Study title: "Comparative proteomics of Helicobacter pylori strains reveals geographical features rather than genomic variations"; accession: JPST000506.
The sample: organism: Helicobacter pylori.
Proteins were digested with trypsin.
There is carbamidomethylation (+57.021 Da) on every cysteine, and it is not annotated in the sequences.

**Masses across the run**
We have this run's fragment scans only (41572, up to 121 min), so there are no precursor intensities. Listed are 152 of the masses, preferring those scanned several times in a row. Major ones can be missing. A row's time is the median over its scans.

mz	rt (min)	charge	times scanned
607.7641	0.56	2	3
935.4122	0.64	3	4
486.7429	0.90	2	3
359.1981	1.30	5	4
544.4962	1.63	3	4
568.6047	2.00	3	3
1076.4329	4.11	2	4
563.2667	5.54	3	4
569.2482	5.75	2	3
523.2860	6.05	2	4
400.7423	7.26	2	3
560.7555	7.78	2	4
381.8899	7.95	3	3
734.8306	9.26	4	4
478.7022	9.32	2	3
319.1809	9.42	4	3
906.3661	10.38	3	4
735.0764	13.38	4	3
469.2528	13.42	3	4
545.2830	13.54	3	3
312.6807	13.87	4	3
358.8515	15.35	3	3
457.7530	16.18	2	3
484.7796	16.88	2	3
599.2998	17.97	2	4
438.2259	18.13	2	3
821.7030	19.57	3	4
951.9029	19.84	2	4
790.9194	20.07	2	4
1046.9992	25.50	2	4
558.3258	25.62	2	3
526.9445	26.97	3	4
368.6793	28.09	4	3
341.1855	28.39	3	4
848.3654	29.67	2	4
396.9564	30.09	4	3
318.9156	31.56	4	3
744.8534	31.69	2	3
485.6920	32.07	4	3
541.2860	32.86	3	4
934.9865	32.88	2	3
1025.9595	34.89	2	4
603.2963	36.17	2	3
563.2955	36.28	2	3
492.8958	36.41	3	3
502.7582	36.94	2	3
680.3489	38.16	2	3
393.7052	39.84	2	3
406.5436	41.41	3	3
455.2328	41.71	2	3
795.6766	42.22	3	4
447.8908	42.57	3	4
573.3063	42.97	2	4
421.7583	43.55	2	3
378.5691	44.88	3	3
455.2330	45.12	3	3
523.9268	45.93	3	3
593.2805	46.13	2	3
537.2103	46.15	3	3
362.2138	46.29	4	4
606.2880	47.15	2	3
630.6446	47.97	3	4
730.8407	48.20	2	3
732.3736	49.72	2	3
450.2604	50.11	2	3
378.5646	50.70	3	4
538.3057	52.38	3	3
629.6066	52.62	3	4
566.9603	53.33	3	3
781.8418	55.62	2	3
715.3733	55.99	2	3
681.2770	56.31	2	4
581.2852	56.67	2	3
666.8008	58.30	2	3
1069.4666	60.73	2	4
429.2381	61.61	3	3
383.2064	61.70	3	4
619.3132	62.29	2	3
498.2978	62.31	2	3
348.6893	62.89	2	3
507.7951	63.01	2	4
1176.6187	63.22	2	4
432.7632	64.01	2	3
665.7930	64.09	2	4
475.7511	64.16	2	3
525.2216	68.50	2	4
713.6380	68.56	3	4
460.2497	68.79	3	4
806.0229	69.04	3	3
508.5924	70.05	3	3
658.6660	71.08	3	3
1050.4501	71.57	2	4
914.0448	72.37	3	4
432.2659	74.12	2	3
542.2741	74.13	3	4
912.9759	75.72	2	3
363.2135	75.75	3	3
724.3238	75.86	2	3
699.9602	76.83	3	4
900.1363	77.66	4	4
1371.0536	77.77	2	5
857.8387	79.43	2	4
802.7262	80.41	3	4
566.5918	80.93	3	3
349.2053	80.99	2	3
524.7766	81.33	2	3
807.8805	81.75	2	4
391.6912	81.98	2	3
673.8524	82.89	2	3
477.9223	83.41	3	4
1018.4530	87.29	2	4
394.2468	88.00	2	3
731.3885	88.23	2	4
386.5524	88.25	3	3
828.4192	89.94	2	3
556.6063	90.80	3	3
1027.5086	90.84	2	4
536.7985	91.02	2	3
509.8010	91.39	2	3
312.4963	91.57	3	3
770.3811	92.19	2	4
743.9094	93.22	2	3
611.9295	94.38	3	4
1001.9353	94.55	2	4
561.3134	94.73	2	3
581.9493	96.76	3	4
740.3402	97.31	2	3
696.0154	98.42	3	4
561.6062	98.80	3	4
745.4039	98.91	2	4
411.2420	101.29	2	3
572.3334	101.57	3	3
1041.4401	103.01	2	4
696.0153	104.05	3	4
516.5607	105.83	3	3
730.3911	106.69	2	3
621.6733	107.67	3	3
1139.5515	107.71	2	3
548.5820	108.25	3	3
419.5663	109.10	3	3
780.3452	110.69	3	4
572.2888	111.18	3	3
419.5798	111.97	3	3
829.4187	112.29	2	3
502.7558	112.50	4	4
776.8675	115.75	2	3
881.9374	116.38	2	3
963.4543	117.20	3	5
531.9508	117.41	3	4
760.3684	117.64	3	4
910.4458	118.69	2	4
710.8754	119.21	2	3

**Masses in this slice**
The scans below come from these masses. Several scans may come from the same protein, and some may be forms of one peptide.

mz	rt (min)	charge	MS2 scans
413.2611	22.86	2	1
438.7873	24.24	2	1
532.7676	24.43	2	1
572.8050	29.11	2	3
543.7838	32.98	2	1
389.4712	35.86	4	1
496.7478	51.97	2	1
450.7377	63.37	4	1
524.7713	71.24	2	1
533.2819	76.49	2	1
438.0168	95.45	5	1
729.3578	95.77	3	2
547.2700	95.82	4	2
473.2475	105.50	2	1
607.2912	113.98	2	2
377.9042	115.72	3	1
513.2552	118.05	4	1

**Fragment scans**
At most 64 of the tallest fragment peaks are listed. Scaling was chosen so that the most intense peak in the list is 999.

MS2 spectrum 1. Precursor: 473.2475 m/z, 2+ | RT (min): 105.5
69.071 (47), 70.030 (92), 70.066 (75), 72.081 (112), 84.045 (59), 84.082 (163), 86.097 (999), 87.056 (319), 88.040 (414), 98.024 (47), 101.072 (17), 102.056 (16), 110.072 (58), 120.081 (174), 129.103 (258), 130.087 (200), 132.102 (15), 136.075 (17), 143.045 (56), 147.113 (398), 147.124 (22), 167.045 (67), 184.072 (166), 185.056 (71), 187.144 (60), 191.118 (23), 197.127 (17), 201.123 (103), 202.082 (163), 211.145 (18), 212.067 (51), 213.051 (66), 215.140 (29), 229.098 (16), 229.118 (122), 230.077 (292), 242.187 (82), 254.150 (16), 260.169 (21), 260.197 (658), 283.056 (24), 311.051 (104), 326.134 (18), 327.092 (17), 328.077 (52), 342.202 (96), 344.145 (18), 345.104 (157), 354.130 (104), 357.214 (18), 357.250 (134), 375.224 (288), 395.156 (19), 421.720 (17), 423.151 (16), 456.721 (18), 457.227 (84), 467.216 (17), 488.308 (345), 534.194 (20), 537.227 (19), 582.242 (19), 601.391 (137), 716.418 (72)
Leading candidate: NDDILDIK
Reliability: 99%
Matched peaks:
86.097 → imm(L/I)
260.197 → y2
88.040 → imm(D)
147.113 → y1
488.308 → y4
87.056 → a1
230.077 → b2
375.224 → y3
129.103 → y1-H2O
130.087 → y1-NH3
202.082 → a2
84.082 → imm(K-NH3)
345.104 → b3
601.391 → y5
229.118 → int(DI)
201.123 → int(DI-CO)
342.202 → int(DIL)
457.227 → int(DDIL)
242.187 → y2-H2O
716.418 → y6
213.051 → b2-NH3
328.077 → b3-NH3
212.067 → b2-H2O
344.145 → int(DDI)
357.214 → y3-H2O
327.092 → b3-H2O

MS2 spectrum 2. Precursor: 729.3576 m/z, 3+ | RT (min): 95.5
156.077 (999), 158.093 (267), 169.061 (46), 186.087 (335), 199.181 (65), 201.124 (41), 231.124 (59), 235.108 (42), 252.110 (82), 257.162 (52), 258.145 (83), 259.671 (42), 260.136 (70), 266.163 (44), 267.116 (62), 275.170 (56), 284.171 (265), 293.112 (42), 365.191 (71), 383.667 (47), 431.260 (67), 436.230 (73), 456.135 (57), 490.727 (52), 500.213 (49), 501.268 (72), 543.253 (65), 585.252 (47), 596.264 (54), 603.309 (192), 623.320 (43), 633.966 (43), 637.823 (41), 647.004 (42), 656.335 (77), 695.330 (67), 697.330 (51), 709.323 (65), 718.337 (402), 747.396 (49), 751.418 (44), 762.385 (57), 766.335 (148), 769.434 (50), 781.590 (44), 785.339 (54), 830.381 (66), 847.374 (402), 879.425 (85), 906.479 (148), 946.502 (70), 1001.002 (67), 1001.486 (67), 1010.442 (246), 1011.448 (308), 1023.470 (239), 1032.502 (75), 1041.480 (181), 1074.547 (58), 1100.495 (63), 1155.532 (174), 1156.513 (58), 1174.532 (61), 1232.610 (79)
Leading candidate: NAGQEVM[+15.9949]HLHFHILSGDKH
Reliability: 90%
Matched peaks:
156.077 → y1
186.087 → b2
158.093 → a2
284.171 → y2
906.479 → y8
258.145 → int(LSG)
656.335 → y6
1001.002 → y17 2+
709.323 → b12 2+
543.253 → y5
769.434 → y7
500.213 → b5
169.061 → b2-NH3
751.418 → y7-H2O
266.163 → y2-H2O
Likely co-fragmented peptide: NHLACTSLGSMYEDGDGVQK, charge 3, m/z 727.99; its peaks: b2 252.110, y2 275.170, b3 365.191, y4 431.260, b4 436.230, b5 596.264, y6 603.309, y7 718.337, y9 1010.442, b10 1041.480

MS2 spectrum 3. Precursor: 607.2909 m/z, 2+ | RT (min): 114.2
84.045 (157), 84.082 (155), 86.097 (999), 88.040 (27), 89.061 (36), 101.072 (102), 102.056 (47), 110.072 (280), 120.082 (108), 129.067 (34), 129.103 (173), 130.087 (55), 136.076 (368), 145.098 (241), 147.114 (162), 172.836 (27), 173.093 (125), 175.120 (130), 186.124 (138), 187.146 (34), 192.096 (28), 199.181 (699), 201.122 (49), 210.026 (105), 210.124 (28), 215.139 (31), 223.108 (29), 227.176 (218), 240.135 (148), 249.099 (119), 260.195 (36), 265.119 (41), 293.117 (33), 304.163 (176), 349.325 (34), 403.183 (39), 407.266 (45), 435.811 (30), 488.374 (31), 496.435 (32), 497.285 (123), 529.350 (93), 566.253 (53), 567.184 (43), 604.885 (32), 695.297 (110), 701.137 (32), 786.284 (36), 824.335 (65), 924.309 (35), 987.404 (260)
Leading candidate: IIYEEFDER
Reliability: 99%
Matched peaks:
86.097 → imm(L/I)
199.181 → a2
136.076 → imm(Y)
987.404 → y7
227.176 → b2
304.163 → y2
84.045 → imm(E-H2O)
175.120 → y1
695.297 → y5
120.082 → imm(F)
824.335 → y6
566.253 → y4
102.056 → imm(E)
88.040 → imm(D)

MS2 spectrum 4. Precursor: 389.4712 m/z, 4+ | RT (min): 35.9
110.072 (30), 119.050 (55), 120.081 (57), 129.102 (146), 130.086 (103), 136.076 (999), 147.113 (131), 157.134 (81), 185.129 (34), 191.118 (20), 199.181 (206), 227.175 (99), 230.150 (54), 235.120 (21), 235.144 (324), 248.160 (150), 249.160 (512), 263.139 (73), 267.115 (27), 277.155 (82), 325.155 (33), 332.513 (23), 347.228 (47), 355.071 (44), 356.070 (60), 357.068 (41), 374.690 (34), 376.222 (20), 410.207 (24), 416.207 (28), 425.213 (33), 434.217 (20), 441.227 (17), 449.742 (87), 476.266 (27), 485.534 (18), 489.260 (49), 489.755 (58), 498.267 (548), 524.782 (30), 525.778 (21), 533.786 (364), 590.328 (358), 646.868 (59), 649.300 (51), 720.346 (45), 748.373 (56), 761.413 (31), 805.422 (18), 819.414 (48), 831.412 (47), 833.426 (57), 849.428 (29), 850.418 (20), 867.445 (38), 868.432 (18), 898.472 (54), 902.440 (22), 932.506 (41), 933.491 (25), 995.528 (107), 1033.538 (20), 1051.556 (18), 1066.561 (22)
Leading candidate: IYNAKNYALKTQK
Reliability: 90%
Matched peaks:
136.076 → imm(Y)
249.160 → a2
590.328 → b5
129.102 → y1-H2O
147.113 → y1
130.086 → y1-NH3
277.155 → b2
157.134 → int(AL-CO)
230.150 → y6 3+
867.445 → b7
185.129 → int(AL)
425.213 → b7-H2O 2+
849.428 → b7-H2O
1033.538 → b9-H2O
850.418 → b7-NH3
434.217 → b7 2+
376.222 → y3
1051.556 → b9

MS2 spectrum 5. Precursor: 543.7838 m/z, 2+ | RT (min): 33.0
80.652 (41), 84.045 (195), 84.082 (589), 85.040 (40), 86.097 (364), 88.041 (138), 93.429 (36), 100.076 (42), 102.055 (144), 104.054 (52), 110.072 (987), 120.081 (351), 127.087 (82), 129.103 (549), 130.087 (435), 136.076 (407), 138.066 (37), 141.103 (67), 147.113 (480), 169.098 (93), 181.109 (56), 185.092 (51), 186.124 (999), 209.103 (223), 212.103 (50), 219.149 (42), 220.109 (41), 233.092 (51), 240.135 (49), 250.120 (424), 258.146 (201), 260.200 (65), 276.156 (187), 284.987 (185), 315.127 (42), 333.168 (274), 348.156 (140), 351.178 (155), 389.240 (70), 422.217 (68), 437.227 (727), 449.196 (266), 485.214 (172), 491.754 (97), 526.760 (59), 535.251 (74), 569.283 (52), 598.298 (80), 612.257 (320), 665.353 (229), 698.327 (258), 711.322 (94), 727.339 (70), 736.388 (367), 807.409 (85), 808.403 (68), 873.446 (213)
Leading candidate: NVHAFEIEK
Reliability: 99%
Matched peaks:
186.124 → a2
110.072 → imm(H)
437.227 → y7 2+
84.082 → imm(K-NH3)
129.103 → y1-H2O
147.113 → y1
130.087 → y1-NH3
736.388 → y6
86.097 → imm(L/I)
120.081 → imm(F)
333.168 → b3-H2O
698.327 → b6
665.353 → y5
209.103 → int(HA)
873.446 → y7
258.146 → y2-H2O
84.045 → imm(E-H2O)
276.156 → y2
485.214 → int(HAFE)
351.178 → b3
102.055 → imm(E)
348.156 → int(AFE)
389.240 → y3
422.217 → b4
181.109 → int(HA-CO)
569.283 → b5

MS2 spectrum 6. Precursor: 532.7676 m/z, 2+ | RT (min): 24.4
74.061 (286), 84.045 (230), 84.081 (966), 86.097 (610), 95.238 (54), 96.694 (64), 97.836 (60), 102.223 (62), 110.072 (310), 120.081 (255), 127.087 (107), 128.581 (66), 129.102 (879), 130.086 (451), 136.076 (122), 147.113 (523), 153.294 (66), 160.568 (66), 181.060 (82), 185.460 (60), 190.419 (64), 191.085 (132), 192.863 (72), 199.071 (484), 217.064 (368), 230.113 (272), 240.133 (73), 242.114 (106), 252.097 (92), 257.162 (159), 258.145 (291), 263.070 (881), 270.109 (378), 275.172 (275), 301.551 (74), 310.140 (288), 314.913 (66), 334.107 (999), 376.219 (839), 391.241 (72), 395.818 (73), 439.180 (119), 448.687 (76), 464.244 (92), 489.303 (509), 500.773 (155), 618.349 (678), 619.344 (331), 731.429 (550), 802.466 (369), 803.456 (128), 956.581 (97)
Leading candidate: M[+15.9949]DALEITQK
Reliability: 99%
Matched peaks:
334.107 → b3
84.081 → imm(K-NH3)
263.070 → b2
129.102 → y1-H2O
376.219 → y3
618.349 → y5
86.097 → imm(L/I)
731.429 → y6
147.113 → y1
489.303 → y4
199.071 → b2-CH4SO
130.086 → y1-NH3
270.109 → b3-CH4SO
802.466 → y7
258.145 → y2-NH3
74.061 → imm(T)
275.172 → y2
230.113 → int(TQ)
84.045 → imm(E-H2O)
257.162 → y2-H2O
500.773 → parent-CH4SO 2+

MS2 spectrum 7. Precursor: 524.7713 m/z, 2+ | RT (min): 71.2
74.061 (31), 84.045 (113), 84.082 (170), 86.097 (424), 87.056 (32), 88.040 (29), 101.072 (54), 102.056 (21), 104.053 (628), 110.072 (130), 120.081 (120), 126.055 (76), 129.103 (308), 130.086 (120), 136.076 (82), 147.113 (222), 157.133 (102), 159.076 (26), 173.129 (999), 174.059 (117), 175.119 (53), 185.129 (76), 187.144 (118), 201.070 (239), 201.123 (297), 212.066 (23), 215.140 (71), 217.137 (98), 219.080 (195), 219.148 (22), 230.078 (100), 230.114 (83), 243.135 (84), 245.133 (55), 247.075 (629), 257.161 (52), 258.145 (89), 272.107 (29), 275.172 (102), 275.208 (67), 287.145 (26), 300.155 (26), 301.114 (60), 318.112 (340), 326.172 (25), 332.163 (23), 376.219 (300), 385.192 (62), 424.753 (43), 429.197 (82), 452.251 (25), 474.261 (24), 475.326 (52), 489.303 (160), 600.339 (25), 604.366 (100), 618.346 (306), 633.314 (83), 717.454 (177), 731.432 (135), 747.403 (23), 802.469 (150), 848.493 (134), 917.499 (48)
Compared with scan 6, the neutral mass is about 15.99 Da lighter. Shared peaks include scan 6's y1, y2, y3, y4, y5, y6 and y7. Shifted by that mass: that scan's b2 to 247.075, b3 to 318.112.
Leading candidate: MDALEITQK
Reliability: 99%
Matched peaks:
247.075 → b2
104.053 → imm(M)
86.097 → imm(L/I)
318.112 → b3
129.103 → y1-H2O
618.346 → y5
376.219 → y3
147.113 → y1
219.080 → a2
84.082 → imm(K-NH3)
489.303 → y4
802.469 → y7
731.432 → y6
130.086 → y1-NH3
187.144 → int(IT-CO)
84.045 → imm(E-H2O)
157.133 → int(AL-CO)
275.172 → y2
258.145 → y2-NH3
243.135 → int(LE)
230.114 → int(TQ)
429.197 → int(DALE)
185.129 → int(AL)
215.140 → int(IT)
101.072 → imm(Q)
257.161 → y2-H2O
917.499 → y8
74.061 → imm(T)
88.040 → imm(D)
300.155 → int(DAL)
600.339 → y5-H2O
102.056 → imm(E)

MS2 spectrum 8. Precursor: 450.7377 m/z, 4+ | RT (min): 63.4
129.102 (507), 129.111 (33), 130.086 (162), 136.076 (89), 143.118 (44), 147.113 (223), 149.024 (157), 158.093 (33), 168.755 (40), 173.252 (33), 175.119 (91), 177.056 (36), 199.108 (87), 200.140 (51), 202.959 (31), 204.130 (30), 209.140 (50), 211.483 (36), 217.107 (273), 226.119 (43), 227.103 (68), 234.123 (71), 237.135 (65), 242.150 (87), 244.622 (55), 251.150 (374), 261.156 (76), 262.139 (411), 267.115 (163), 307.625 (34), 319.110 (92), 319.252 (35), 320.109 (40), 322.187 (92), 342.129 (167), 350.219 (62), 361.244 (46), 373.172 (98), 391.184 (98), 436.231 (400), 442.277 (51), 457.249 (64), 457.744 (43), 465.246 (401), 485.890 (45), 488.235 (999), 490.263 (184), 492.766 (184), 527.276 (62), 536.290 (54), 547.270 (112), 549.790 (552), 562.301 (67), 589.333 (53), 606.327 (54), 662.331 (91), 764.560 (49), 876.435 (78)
Leading candidate: KLGISNYHANLTPEDK
Reliability: 99%
Matched peaks:
488.235 → y4
549.790 → b10 2+
129.102 → y1-H2O
262.139 → y2
436.231 → int(HANL)
147.113 → y1
492.766 → b9 2+
342.129 → int(PED)
130.086 → y1-NH3
373.172 → y3-H2O
391.184 → y3
136.076 → imm(Y)
457.249 → b8 2+
244.622 → y4 2+
606.327 → b11 2+

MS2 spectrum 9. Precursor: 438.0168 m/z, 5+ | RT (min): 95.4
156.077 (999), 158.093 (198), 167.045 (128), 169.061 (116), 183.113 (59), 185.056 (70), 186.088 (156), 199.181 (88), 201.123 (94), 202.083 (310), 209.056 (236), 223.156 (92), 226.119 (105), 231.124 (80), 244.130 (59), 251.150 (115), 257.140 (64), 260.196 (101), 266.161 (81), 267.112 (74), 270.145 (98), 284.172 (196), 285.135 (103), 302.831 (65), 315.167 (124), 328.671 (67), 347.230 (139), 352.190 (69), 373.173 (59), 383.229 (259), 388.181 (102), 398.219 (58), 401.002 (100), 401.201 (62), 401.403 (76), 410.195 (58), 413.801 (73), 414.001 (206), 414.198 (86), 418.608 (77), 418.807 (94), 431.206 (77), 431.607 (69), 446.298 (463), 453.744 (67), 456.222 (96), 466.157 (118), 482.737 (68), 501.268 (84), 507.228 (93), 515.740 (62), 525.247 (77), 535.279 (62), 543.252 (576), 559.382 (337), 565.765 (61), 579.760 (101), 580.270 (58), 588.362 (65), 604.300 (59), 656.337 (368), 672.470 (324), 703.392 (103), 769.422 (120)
The same neutral mass as scan 2, at another charge and at about the same time. Recurring here: scan 2's b2, y1, y2, y5, y6 and y7.
Leading candidate: NAGQEVM[+15.9949]HLHFHILSGDKH
Reliability: 90%
Matched peaks:
156.077 → y1
543.252 → y5
656.337 → y6
158.093 → a2
284.172 → y2
186.088 → b2
769.422 → y7
169.061 → b2-NH3
388.181 → int(SGDK)
401.002 → y17 5+
456.222 → y4
414.198 → int(GQEV)
266.161 → y2-H2O
525.247 → y5-H2O
401.403 → y17 5+ 2nd isotope
328.671 → y6 2+
453.744 → y8 2+
302.831 → y8 3+
535.279 → int(HLHF)
401.201 → y17 5+ isotope
373.173 → int(LSGD)
398.219 → int(LHF)
Likely co-fragmented peptide: SNLIVSLK, charge 2, m/z 437.27; its peaks: b2 202.083, y2 260.196, b3 315.167, y3 347.230, y4 446.298, y5 559.382, y6 672.470

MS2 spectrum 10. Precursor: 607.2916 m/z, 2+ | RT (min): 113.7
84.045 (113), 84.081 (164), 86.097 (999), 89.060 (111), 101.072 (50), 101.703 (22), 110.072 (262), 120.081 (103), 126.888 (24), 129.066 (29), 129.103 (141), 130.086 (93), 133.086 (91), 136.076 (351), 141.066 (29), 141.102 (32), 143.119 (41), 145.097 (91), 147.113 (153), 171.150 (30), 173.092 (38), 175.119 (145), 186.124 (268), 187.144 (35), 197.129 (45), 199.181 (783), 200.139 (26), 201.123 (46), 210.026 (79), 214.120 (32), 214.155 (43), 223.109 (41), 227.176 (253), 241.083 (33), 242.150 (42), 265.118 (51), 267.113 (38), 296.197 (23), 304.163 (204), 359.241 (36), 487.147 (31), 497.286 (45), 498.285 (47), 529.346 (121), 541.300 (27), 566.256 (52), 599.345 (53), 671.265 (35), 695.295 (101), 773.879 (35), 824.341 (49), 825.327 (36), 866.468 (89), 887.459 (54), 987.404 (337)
The same precursor as scan 3. Shared peaks include that scan's b2, y1, y2, y4, y5, y6 and y7.
Leading candidate: IIYEEFDER
Reliability: 99%
Matched peaks:
86.097 → imm(L/I)
199.181 → a2
136.076 → imm(Y)
987.404 → y7
227.176 → b2
304.163 → y2
175.119 → y1
84.045 → imm(E-H2O)
120.081 → imm(F)
695.295 → y5
566.256 → y4
824.341 → y6

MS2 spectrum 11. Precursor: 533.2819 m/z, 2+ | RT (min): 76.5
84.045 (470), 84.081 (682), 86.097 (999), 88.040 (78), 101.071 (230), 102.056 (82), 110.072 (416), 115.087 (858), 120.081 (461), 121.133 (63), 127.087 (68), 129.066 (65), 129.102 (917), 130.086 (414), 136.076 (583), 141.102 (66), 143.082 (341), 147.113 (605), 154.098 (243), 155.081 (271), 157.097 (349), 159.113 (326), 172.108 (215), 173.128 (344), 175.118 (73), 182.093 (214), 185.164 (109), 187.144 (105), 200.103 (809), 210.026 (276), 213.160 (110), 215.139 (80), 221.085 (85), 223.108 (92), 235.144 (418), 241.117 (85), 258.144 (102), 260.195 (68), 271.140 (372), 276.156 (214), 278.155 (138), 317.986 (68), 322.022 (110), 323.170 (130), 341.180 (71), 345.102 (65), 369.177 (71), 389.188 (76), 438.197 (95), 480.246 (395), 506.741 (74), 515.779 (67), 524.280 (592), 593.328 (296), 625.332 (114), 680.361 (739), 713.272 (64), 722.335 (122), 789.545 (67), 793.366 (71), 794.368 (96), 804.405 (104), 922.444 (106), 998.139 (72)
Leading candidate: QASVSLGFEK
Reliability: 99%
Matched peaks:
86.097 → imm(L/I)
129.102 → y1-H2O
200.103 → b2
680.361 → y6
84.081 → imm(K-NH3)
147.113 → y1
524.280 → parent-H2O 2+
84.045 → imm(E-H2O)
120.081 → imm(F)
130.086 → y1-NH3
480.246 → y4
593.328 → y5
101.071 → a1
172.108 → a2
182.093 → b2-H2O
276.156 → y2
625.332 → b7-H2O
258.144 → y2-H2O
102.056 → imm(E)
369.177 → b4-NH3

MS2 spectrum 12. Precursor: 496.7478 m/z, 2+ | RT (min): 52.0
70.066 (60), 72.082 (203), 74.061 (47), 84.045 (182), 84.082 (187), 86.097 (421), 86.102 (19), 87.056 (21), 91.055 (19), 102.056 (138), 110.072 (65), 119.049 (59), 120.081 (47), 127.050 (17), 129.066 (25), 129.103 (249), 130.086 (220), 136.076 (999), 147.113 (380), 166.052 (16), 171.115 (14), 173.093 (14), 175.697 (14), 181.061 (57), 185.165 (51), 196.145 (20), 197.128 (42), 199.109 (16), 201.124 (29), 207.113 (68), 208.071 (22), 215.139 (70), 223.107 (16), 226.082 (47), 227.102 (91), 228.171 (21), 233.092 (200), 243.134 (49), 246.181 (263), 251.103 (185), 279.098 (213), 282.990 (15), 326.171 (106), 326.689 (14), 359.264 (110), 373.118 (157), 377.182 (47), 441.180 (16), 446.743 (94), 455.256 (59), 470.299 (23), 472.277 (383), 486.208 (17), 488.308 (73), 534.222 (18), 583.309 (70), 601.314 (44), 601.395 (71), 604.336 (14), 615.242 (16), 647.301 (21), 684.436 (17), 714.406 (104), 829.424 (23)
Leading candidate: YDIEPEVK
Reliability: 90%
Matched peaks:
136.076 → imm(Y)
86.097 → imm(L/I)
472.277 → y4
147.113 → y1
246.181 → y2
129.103 → y1-H2O
130.086 → y1-NH3
279.098 → b2
72.082 → imm(V)
84.082 → imm(K-NH3)
251.103 → a2
84.045 → imm(E-H2O)
102.056 → imm(E)
326.171 → int(PEV)
714.406 → y6
227.102 → int(EP)
215.139 → int(IE-CO)
583.309 → y5-H2O
70.066 → imm(P)
243.134 → int(IE)
601.314 → y5
829.424 → y7
228.171 → y2-H2O
199.109 → int(EP-CO)

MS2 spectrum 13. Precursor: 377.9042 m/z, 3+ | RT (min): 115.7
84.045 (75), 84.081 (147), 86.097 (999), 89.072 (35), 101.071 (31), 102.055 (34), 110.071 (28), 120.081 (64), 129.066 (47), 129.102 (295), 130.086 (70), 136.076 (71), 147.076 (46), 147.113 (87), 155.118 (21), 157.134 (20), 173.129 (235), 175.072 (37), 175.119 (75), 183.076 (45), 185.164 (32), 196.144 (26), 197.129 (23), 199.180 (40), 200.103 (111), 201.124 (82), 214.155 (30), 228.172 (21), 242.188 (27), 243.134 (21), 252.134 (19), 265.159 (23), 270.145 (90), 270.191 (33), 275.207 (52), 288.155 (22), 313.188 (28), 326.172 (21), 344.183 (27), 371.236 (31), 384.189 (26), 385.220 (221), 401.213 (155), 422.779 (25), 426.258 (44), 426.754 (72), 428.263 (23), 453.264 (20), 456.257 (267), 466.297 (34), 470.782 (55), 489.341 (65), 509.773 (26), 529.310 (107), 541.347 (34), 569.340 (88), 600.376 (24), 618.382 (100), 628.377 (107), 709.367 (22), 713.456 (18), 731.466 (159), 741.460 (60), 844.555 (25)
Leading candidate: LSSLLETLKK
Reliability: 99%
Matched peaks:
86.097 → imm(L/I)
129.102 → y1-H2O
173.129 → a2
731.466 → y6
84.081 → imm(K-NH3)
618.382 → y5
270.145 → b3-H2O
147.113 → y1
201.124 → b2
84.045 → imm(E-H2O)
130.086 → y1-NH3
489.341 → y4
275.207 → y2
147.076 → int(SS-CO)
175.072 → int(SS)
466.297 → y8 2+
102.055 → imm(E)
344.183 → int(LET)
242.188 → int(LK)
844.555 → y7
422.779 → y7 2+
600.376 → y5-H2O
288.155 → b3
243.134 → int(LE)
326.172 → int(LET-H2O)
713.456 → y6-H2O
Likely co-fragmented peptide: RLDALAQIVKPER, charge 4, m/z 377.98; its peaks: y1 175.119, b2 270.191, b3 385.220, y3 401.213, b4 456.257, y4 529.310, b5 569.340, y5 628.377, y6 741.460

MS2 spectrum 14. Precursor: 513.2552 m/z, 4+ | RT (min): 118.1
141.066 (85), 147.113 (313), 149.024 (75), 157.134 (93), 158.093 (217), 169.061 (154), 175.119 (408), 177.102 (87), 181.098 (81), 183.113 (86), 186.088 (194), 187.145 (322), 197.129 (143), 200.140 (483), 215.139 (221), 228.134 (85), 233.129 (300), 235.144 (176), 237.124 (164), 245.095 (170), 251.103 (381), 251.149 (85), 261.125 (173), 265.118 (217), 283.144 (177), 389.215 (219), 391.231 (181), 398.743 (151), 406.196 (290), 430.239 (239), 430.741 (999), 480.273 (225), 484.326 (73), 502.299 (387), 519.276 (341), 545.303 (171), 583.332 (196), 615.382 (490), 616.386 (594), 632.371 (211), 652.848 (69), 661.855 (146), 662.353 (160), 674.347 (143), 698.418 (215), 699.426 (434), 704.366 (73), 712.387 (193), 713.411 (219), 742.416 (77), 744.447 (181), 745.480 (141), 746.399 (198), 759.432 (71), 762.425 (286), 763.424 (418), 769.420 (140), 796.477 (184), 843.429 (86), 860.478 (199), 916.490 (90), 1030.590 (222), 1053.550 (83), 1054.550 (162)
Leading candidate: NAGQEVM[+15.9949]HLHFHILSGDK picked at isotope +1
Reliability: 90%
Matched peaks:
519.276 → y5
147.113 → y1
406.196 → y4
158.093 → a2
186.088 → b2
1054.550 → y9 isotope
169.061 → b2-NH3
769.420 → y7
916.490 → y8
1053.550 → y9

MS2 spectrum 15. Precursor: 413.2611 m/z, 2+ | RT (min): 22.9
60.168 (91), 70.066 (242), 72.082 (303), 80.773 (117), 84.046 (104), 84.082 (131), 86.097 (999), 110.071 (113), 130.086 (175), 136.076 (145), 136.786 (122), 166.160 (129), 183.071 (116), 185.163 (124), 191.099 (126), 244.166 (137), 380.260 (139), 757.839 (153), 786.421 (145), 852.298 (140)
Leading candidate: no reliable match

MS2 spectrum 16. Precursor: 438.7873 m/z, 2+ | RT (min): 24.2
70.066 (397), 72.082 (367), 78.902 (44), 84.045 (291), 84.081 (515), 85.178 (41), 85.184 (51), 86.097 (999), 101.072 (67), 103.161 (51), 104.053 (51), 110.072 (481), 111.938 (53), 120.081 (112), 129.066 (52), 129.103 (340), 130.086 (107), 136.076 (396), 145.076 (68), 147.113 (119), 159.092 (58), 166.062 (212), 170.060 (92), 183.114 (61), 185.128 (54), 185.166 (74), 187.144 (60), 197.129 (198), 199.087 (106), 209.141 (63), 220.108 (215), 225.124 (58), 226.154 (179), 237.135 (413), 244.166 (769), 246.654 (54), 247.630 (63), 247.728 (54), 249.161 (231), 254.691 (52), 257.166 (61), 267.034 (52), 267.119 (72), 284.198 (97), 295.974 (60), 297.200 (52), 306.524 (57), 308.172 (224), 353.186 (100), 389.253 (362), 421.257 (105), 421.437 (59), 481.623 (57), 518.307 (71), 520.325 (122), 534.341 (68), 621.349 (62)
Leading candidate: VHALVIPK
Reliability: 99%
Matched peaks:
86.097 → imm(L/I)
244.166 → y2
84.081 → imm(K-NH3)
110.072 → imm(H)
237.135 → b2
70.066 → imm(P)
72.082 → imm(V)
389.253 → y7 2+
129.103 → y1-H2O
308.172 → b3
226.154 → y2-H2O
520.325 → b5
147.113 → y1
130.086 → y1-NH3
421.257 → b4
284.198 → int(ALV)
209.141 → a2
185.128 → int(AL)

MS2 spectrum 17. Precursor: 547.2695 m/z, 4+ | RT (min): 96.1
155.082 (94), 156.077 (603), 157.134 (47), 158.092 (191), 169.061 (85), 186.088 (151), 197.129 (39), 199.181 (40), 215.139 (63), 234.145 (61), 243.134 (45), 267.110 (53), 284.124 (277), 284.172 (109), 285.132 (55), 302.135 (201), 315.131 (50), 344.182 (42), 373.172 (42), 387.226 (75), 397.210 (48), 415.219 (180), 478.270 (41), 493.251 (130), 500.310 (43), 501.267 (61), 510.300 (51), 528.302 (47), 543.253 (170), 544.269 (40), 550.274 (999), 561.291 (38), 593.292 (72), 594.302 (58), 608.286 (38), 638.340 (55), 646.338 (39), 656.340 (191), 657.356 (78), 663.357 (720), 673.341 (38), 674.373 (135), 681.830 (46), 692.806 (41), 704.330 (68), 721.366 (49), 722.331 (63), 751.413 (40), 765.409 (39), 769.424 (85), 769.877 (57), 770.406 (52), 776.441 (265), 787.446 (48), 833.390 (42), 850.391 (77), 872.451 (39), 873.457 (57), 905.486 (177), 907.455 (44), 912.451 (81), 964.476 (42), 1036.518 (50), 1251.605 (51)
Same neutral mass as scan 9, at another charge. The peaks in common include scan 9's b2, y1, y2, y5, y6 and y7.
Leading candidate: NAGQEVM[+15.9949]HLHFHILSGDKH
Reliability: 90%
Matched peaks:
156.077 → y1
656.340 → y6
158.092 → a2
543.253 → y5
186.088 → b2
284.172 → y2
769.424 → y7
169.061 → b2-NH3
315.131 → int(GQE)
1036.518 → y18 2+
373.172 → int(LSGD)
751.413 → y7-H2O

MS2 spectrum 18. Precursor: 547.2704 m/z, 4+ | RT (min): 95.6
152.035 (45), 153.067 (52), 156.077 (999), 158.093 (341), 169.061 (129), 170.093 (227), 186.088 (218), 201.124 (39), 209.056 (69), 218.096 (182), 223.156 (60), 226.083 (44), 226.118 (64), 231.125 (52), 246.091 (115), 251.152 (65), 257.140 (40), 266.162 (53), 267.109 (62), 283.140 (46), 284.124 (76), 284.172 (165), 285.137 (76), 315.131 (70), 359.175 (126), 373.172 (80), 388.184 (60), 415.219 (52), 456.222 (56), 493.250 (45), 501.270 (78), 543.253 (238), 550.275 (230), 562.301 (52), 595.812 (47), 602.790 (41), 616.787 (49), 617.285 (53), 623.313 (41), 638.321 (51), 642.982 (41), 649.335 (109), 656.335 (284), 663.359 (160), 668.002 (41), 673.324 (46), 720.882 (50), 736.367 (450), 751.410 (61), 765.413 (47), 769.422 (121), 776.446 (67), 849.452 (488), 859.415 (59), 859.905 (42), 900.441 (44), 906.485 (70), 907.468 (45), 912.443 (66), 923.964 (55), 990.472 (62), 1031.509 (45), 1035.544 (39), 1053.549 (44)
The same neutral mass as scan 2, at another charge and at about the same time. Shared peaks include scan 2's b2, y1, y2, y5, y6, y7 and y8.
Leading candidate: NAGQEVM[+15.9949]HLHFHILSGDKH
Reliability: 99%
Matched peaks:
156.077 → y1
158.093 → a2
656.335 → y6
543.253 → y5
186.088 → b2
284.172 → y2
169.061 → b2-NH3
769.422 → y7
373.172 → int(LSGD)
285.137 → int(HF)
906.485 → y8
315.131 → int(GQE)
251.152 → int(HL)
751.410 → y7-H2O
388.184 → int(SGDK)
223.156 → int(HL-CO)
456.222 → y4
266.162 → y2-H2O
638.321 → y6-H2O
720.882 → y12 2+
595.812 → y10 2+
1053.549 → y9
226.083 → b3-NH3
257.140 → int(HF-CO)
1035.544 → y9-H2O
201.124 → int(LS)

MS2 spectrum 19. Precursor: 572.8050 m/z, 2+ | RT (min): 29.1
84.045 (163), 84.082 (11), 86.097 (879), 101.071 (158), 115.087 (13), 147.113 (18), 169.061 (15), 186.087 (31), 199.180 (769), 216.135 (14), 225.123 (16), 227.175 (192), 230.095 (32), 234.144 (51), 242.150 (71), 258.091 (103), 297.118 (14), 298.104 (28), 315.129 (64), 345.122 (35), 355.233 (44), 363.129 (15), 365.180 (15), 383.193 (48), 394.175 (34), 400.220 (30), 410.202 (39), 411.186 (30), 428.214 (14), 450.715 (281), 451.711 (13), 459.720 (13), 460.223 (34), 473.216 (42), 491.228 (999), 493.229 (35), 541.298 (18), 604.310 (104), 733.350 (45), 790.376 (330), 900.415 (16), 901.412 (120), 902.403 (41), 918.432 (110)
Leading candidate: IIQGEIPCSK
Reliability: 99%
Matched peaks:
491.228 → y4
86.097 → imm(L/I)
199.180 → a2
790.376 → y7
450.715 → y8-H2O 2+
227.175 → b2
84.045 → imm(E-H2O)
101.071 → imm(Q)
901.412 → y8-NH3
918.432 → y8
604.310 → y5
258.091 → int(PC)
242.150 → int(IQ)
315.129 → int(QGE)
234.144 → y2
733.350 → y6
355.233 → b3
473.216 → y4-H2O
345.122 → int(PCS)
394.175 → y3
230.095 → int(PC-CO)
186.087 → int(QG)
147.113 → y1
541.298 → b5
900.415 → y8-H2O
216.135 → y2-H2O
297.118 → int(QGE-H2O)
428.214 → int(IQGE)
459.720 → y8 2+
84.082 → imm(K-NH3)

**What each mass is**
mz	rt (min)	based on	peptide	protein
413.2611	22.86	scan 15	unassigned	-
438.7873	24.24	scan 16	VHALVIPK	HP_0404
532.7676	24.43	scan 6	M[+15.9949]DALEITQK	dapE
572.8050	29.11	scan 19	IIQGEIPCSK	HP_0404
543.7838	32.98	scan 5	NVHAFEIEK	minC
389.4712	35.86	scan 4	IYNAKNYALKTQK	a variant or close relative of Copper-transporting ATPase (A0A6F8ES72)
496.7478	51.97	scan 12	YDIEPEVK	minC
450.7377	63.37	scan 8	KLGISNYHANLTPEDK	Copper-transporting ATPase (A0A6F8ES72)
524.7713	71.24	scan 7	MDALEITQK	dapE
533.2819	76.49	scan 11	QASVSLGFEK	Copper-transporting ATPase (A0A6F8ES72)
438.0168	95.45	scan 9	NAGQEVM[+15.9949]HLHFHILSGDKH	HP_0404
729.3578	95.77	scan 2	NAGQEVM[+15.9949]HLHFHILSGDKH	HP_0404
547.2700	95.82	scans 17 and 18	NAGQEVM[+15.9949]HLHFHILSGDKH	HP_0404
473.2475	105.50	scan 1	NDDILDIK	minC
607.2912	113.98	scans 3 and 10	IIYEEFDER	Copper-transporting ATPase (A0A6F8ES72)
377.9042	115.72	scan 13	LSSLLETLKK	Copper-transporting ATPase (A0A6F8ES72)
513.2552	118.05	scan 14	NAGQEVM[+15.9949]HLHFHILSGDK picked at isotope +1	HP_0404

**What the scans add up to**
- Scans 1, 5 and 12: 3 peptides of Probable septum site-determining protein MinC (minC, A0A3N5CK16). These scans cover residues 30-38, 64-71 and 210-217 of its 220 residues.
- Scans 2, 9, 14, 16, 17, 18 and 19: 4 peptides of Uncharacterized HIT-like protein HP_0404 (HP_0404, P64382). These scans cover residues 7-16, 35-42 and 86-104 of its 104 residues.
- Scans 3, 4, 8, 10, 11 and 13: 5 peptides of Copper-transporting ATPase (A0A6F8ES72) or of its close relatives.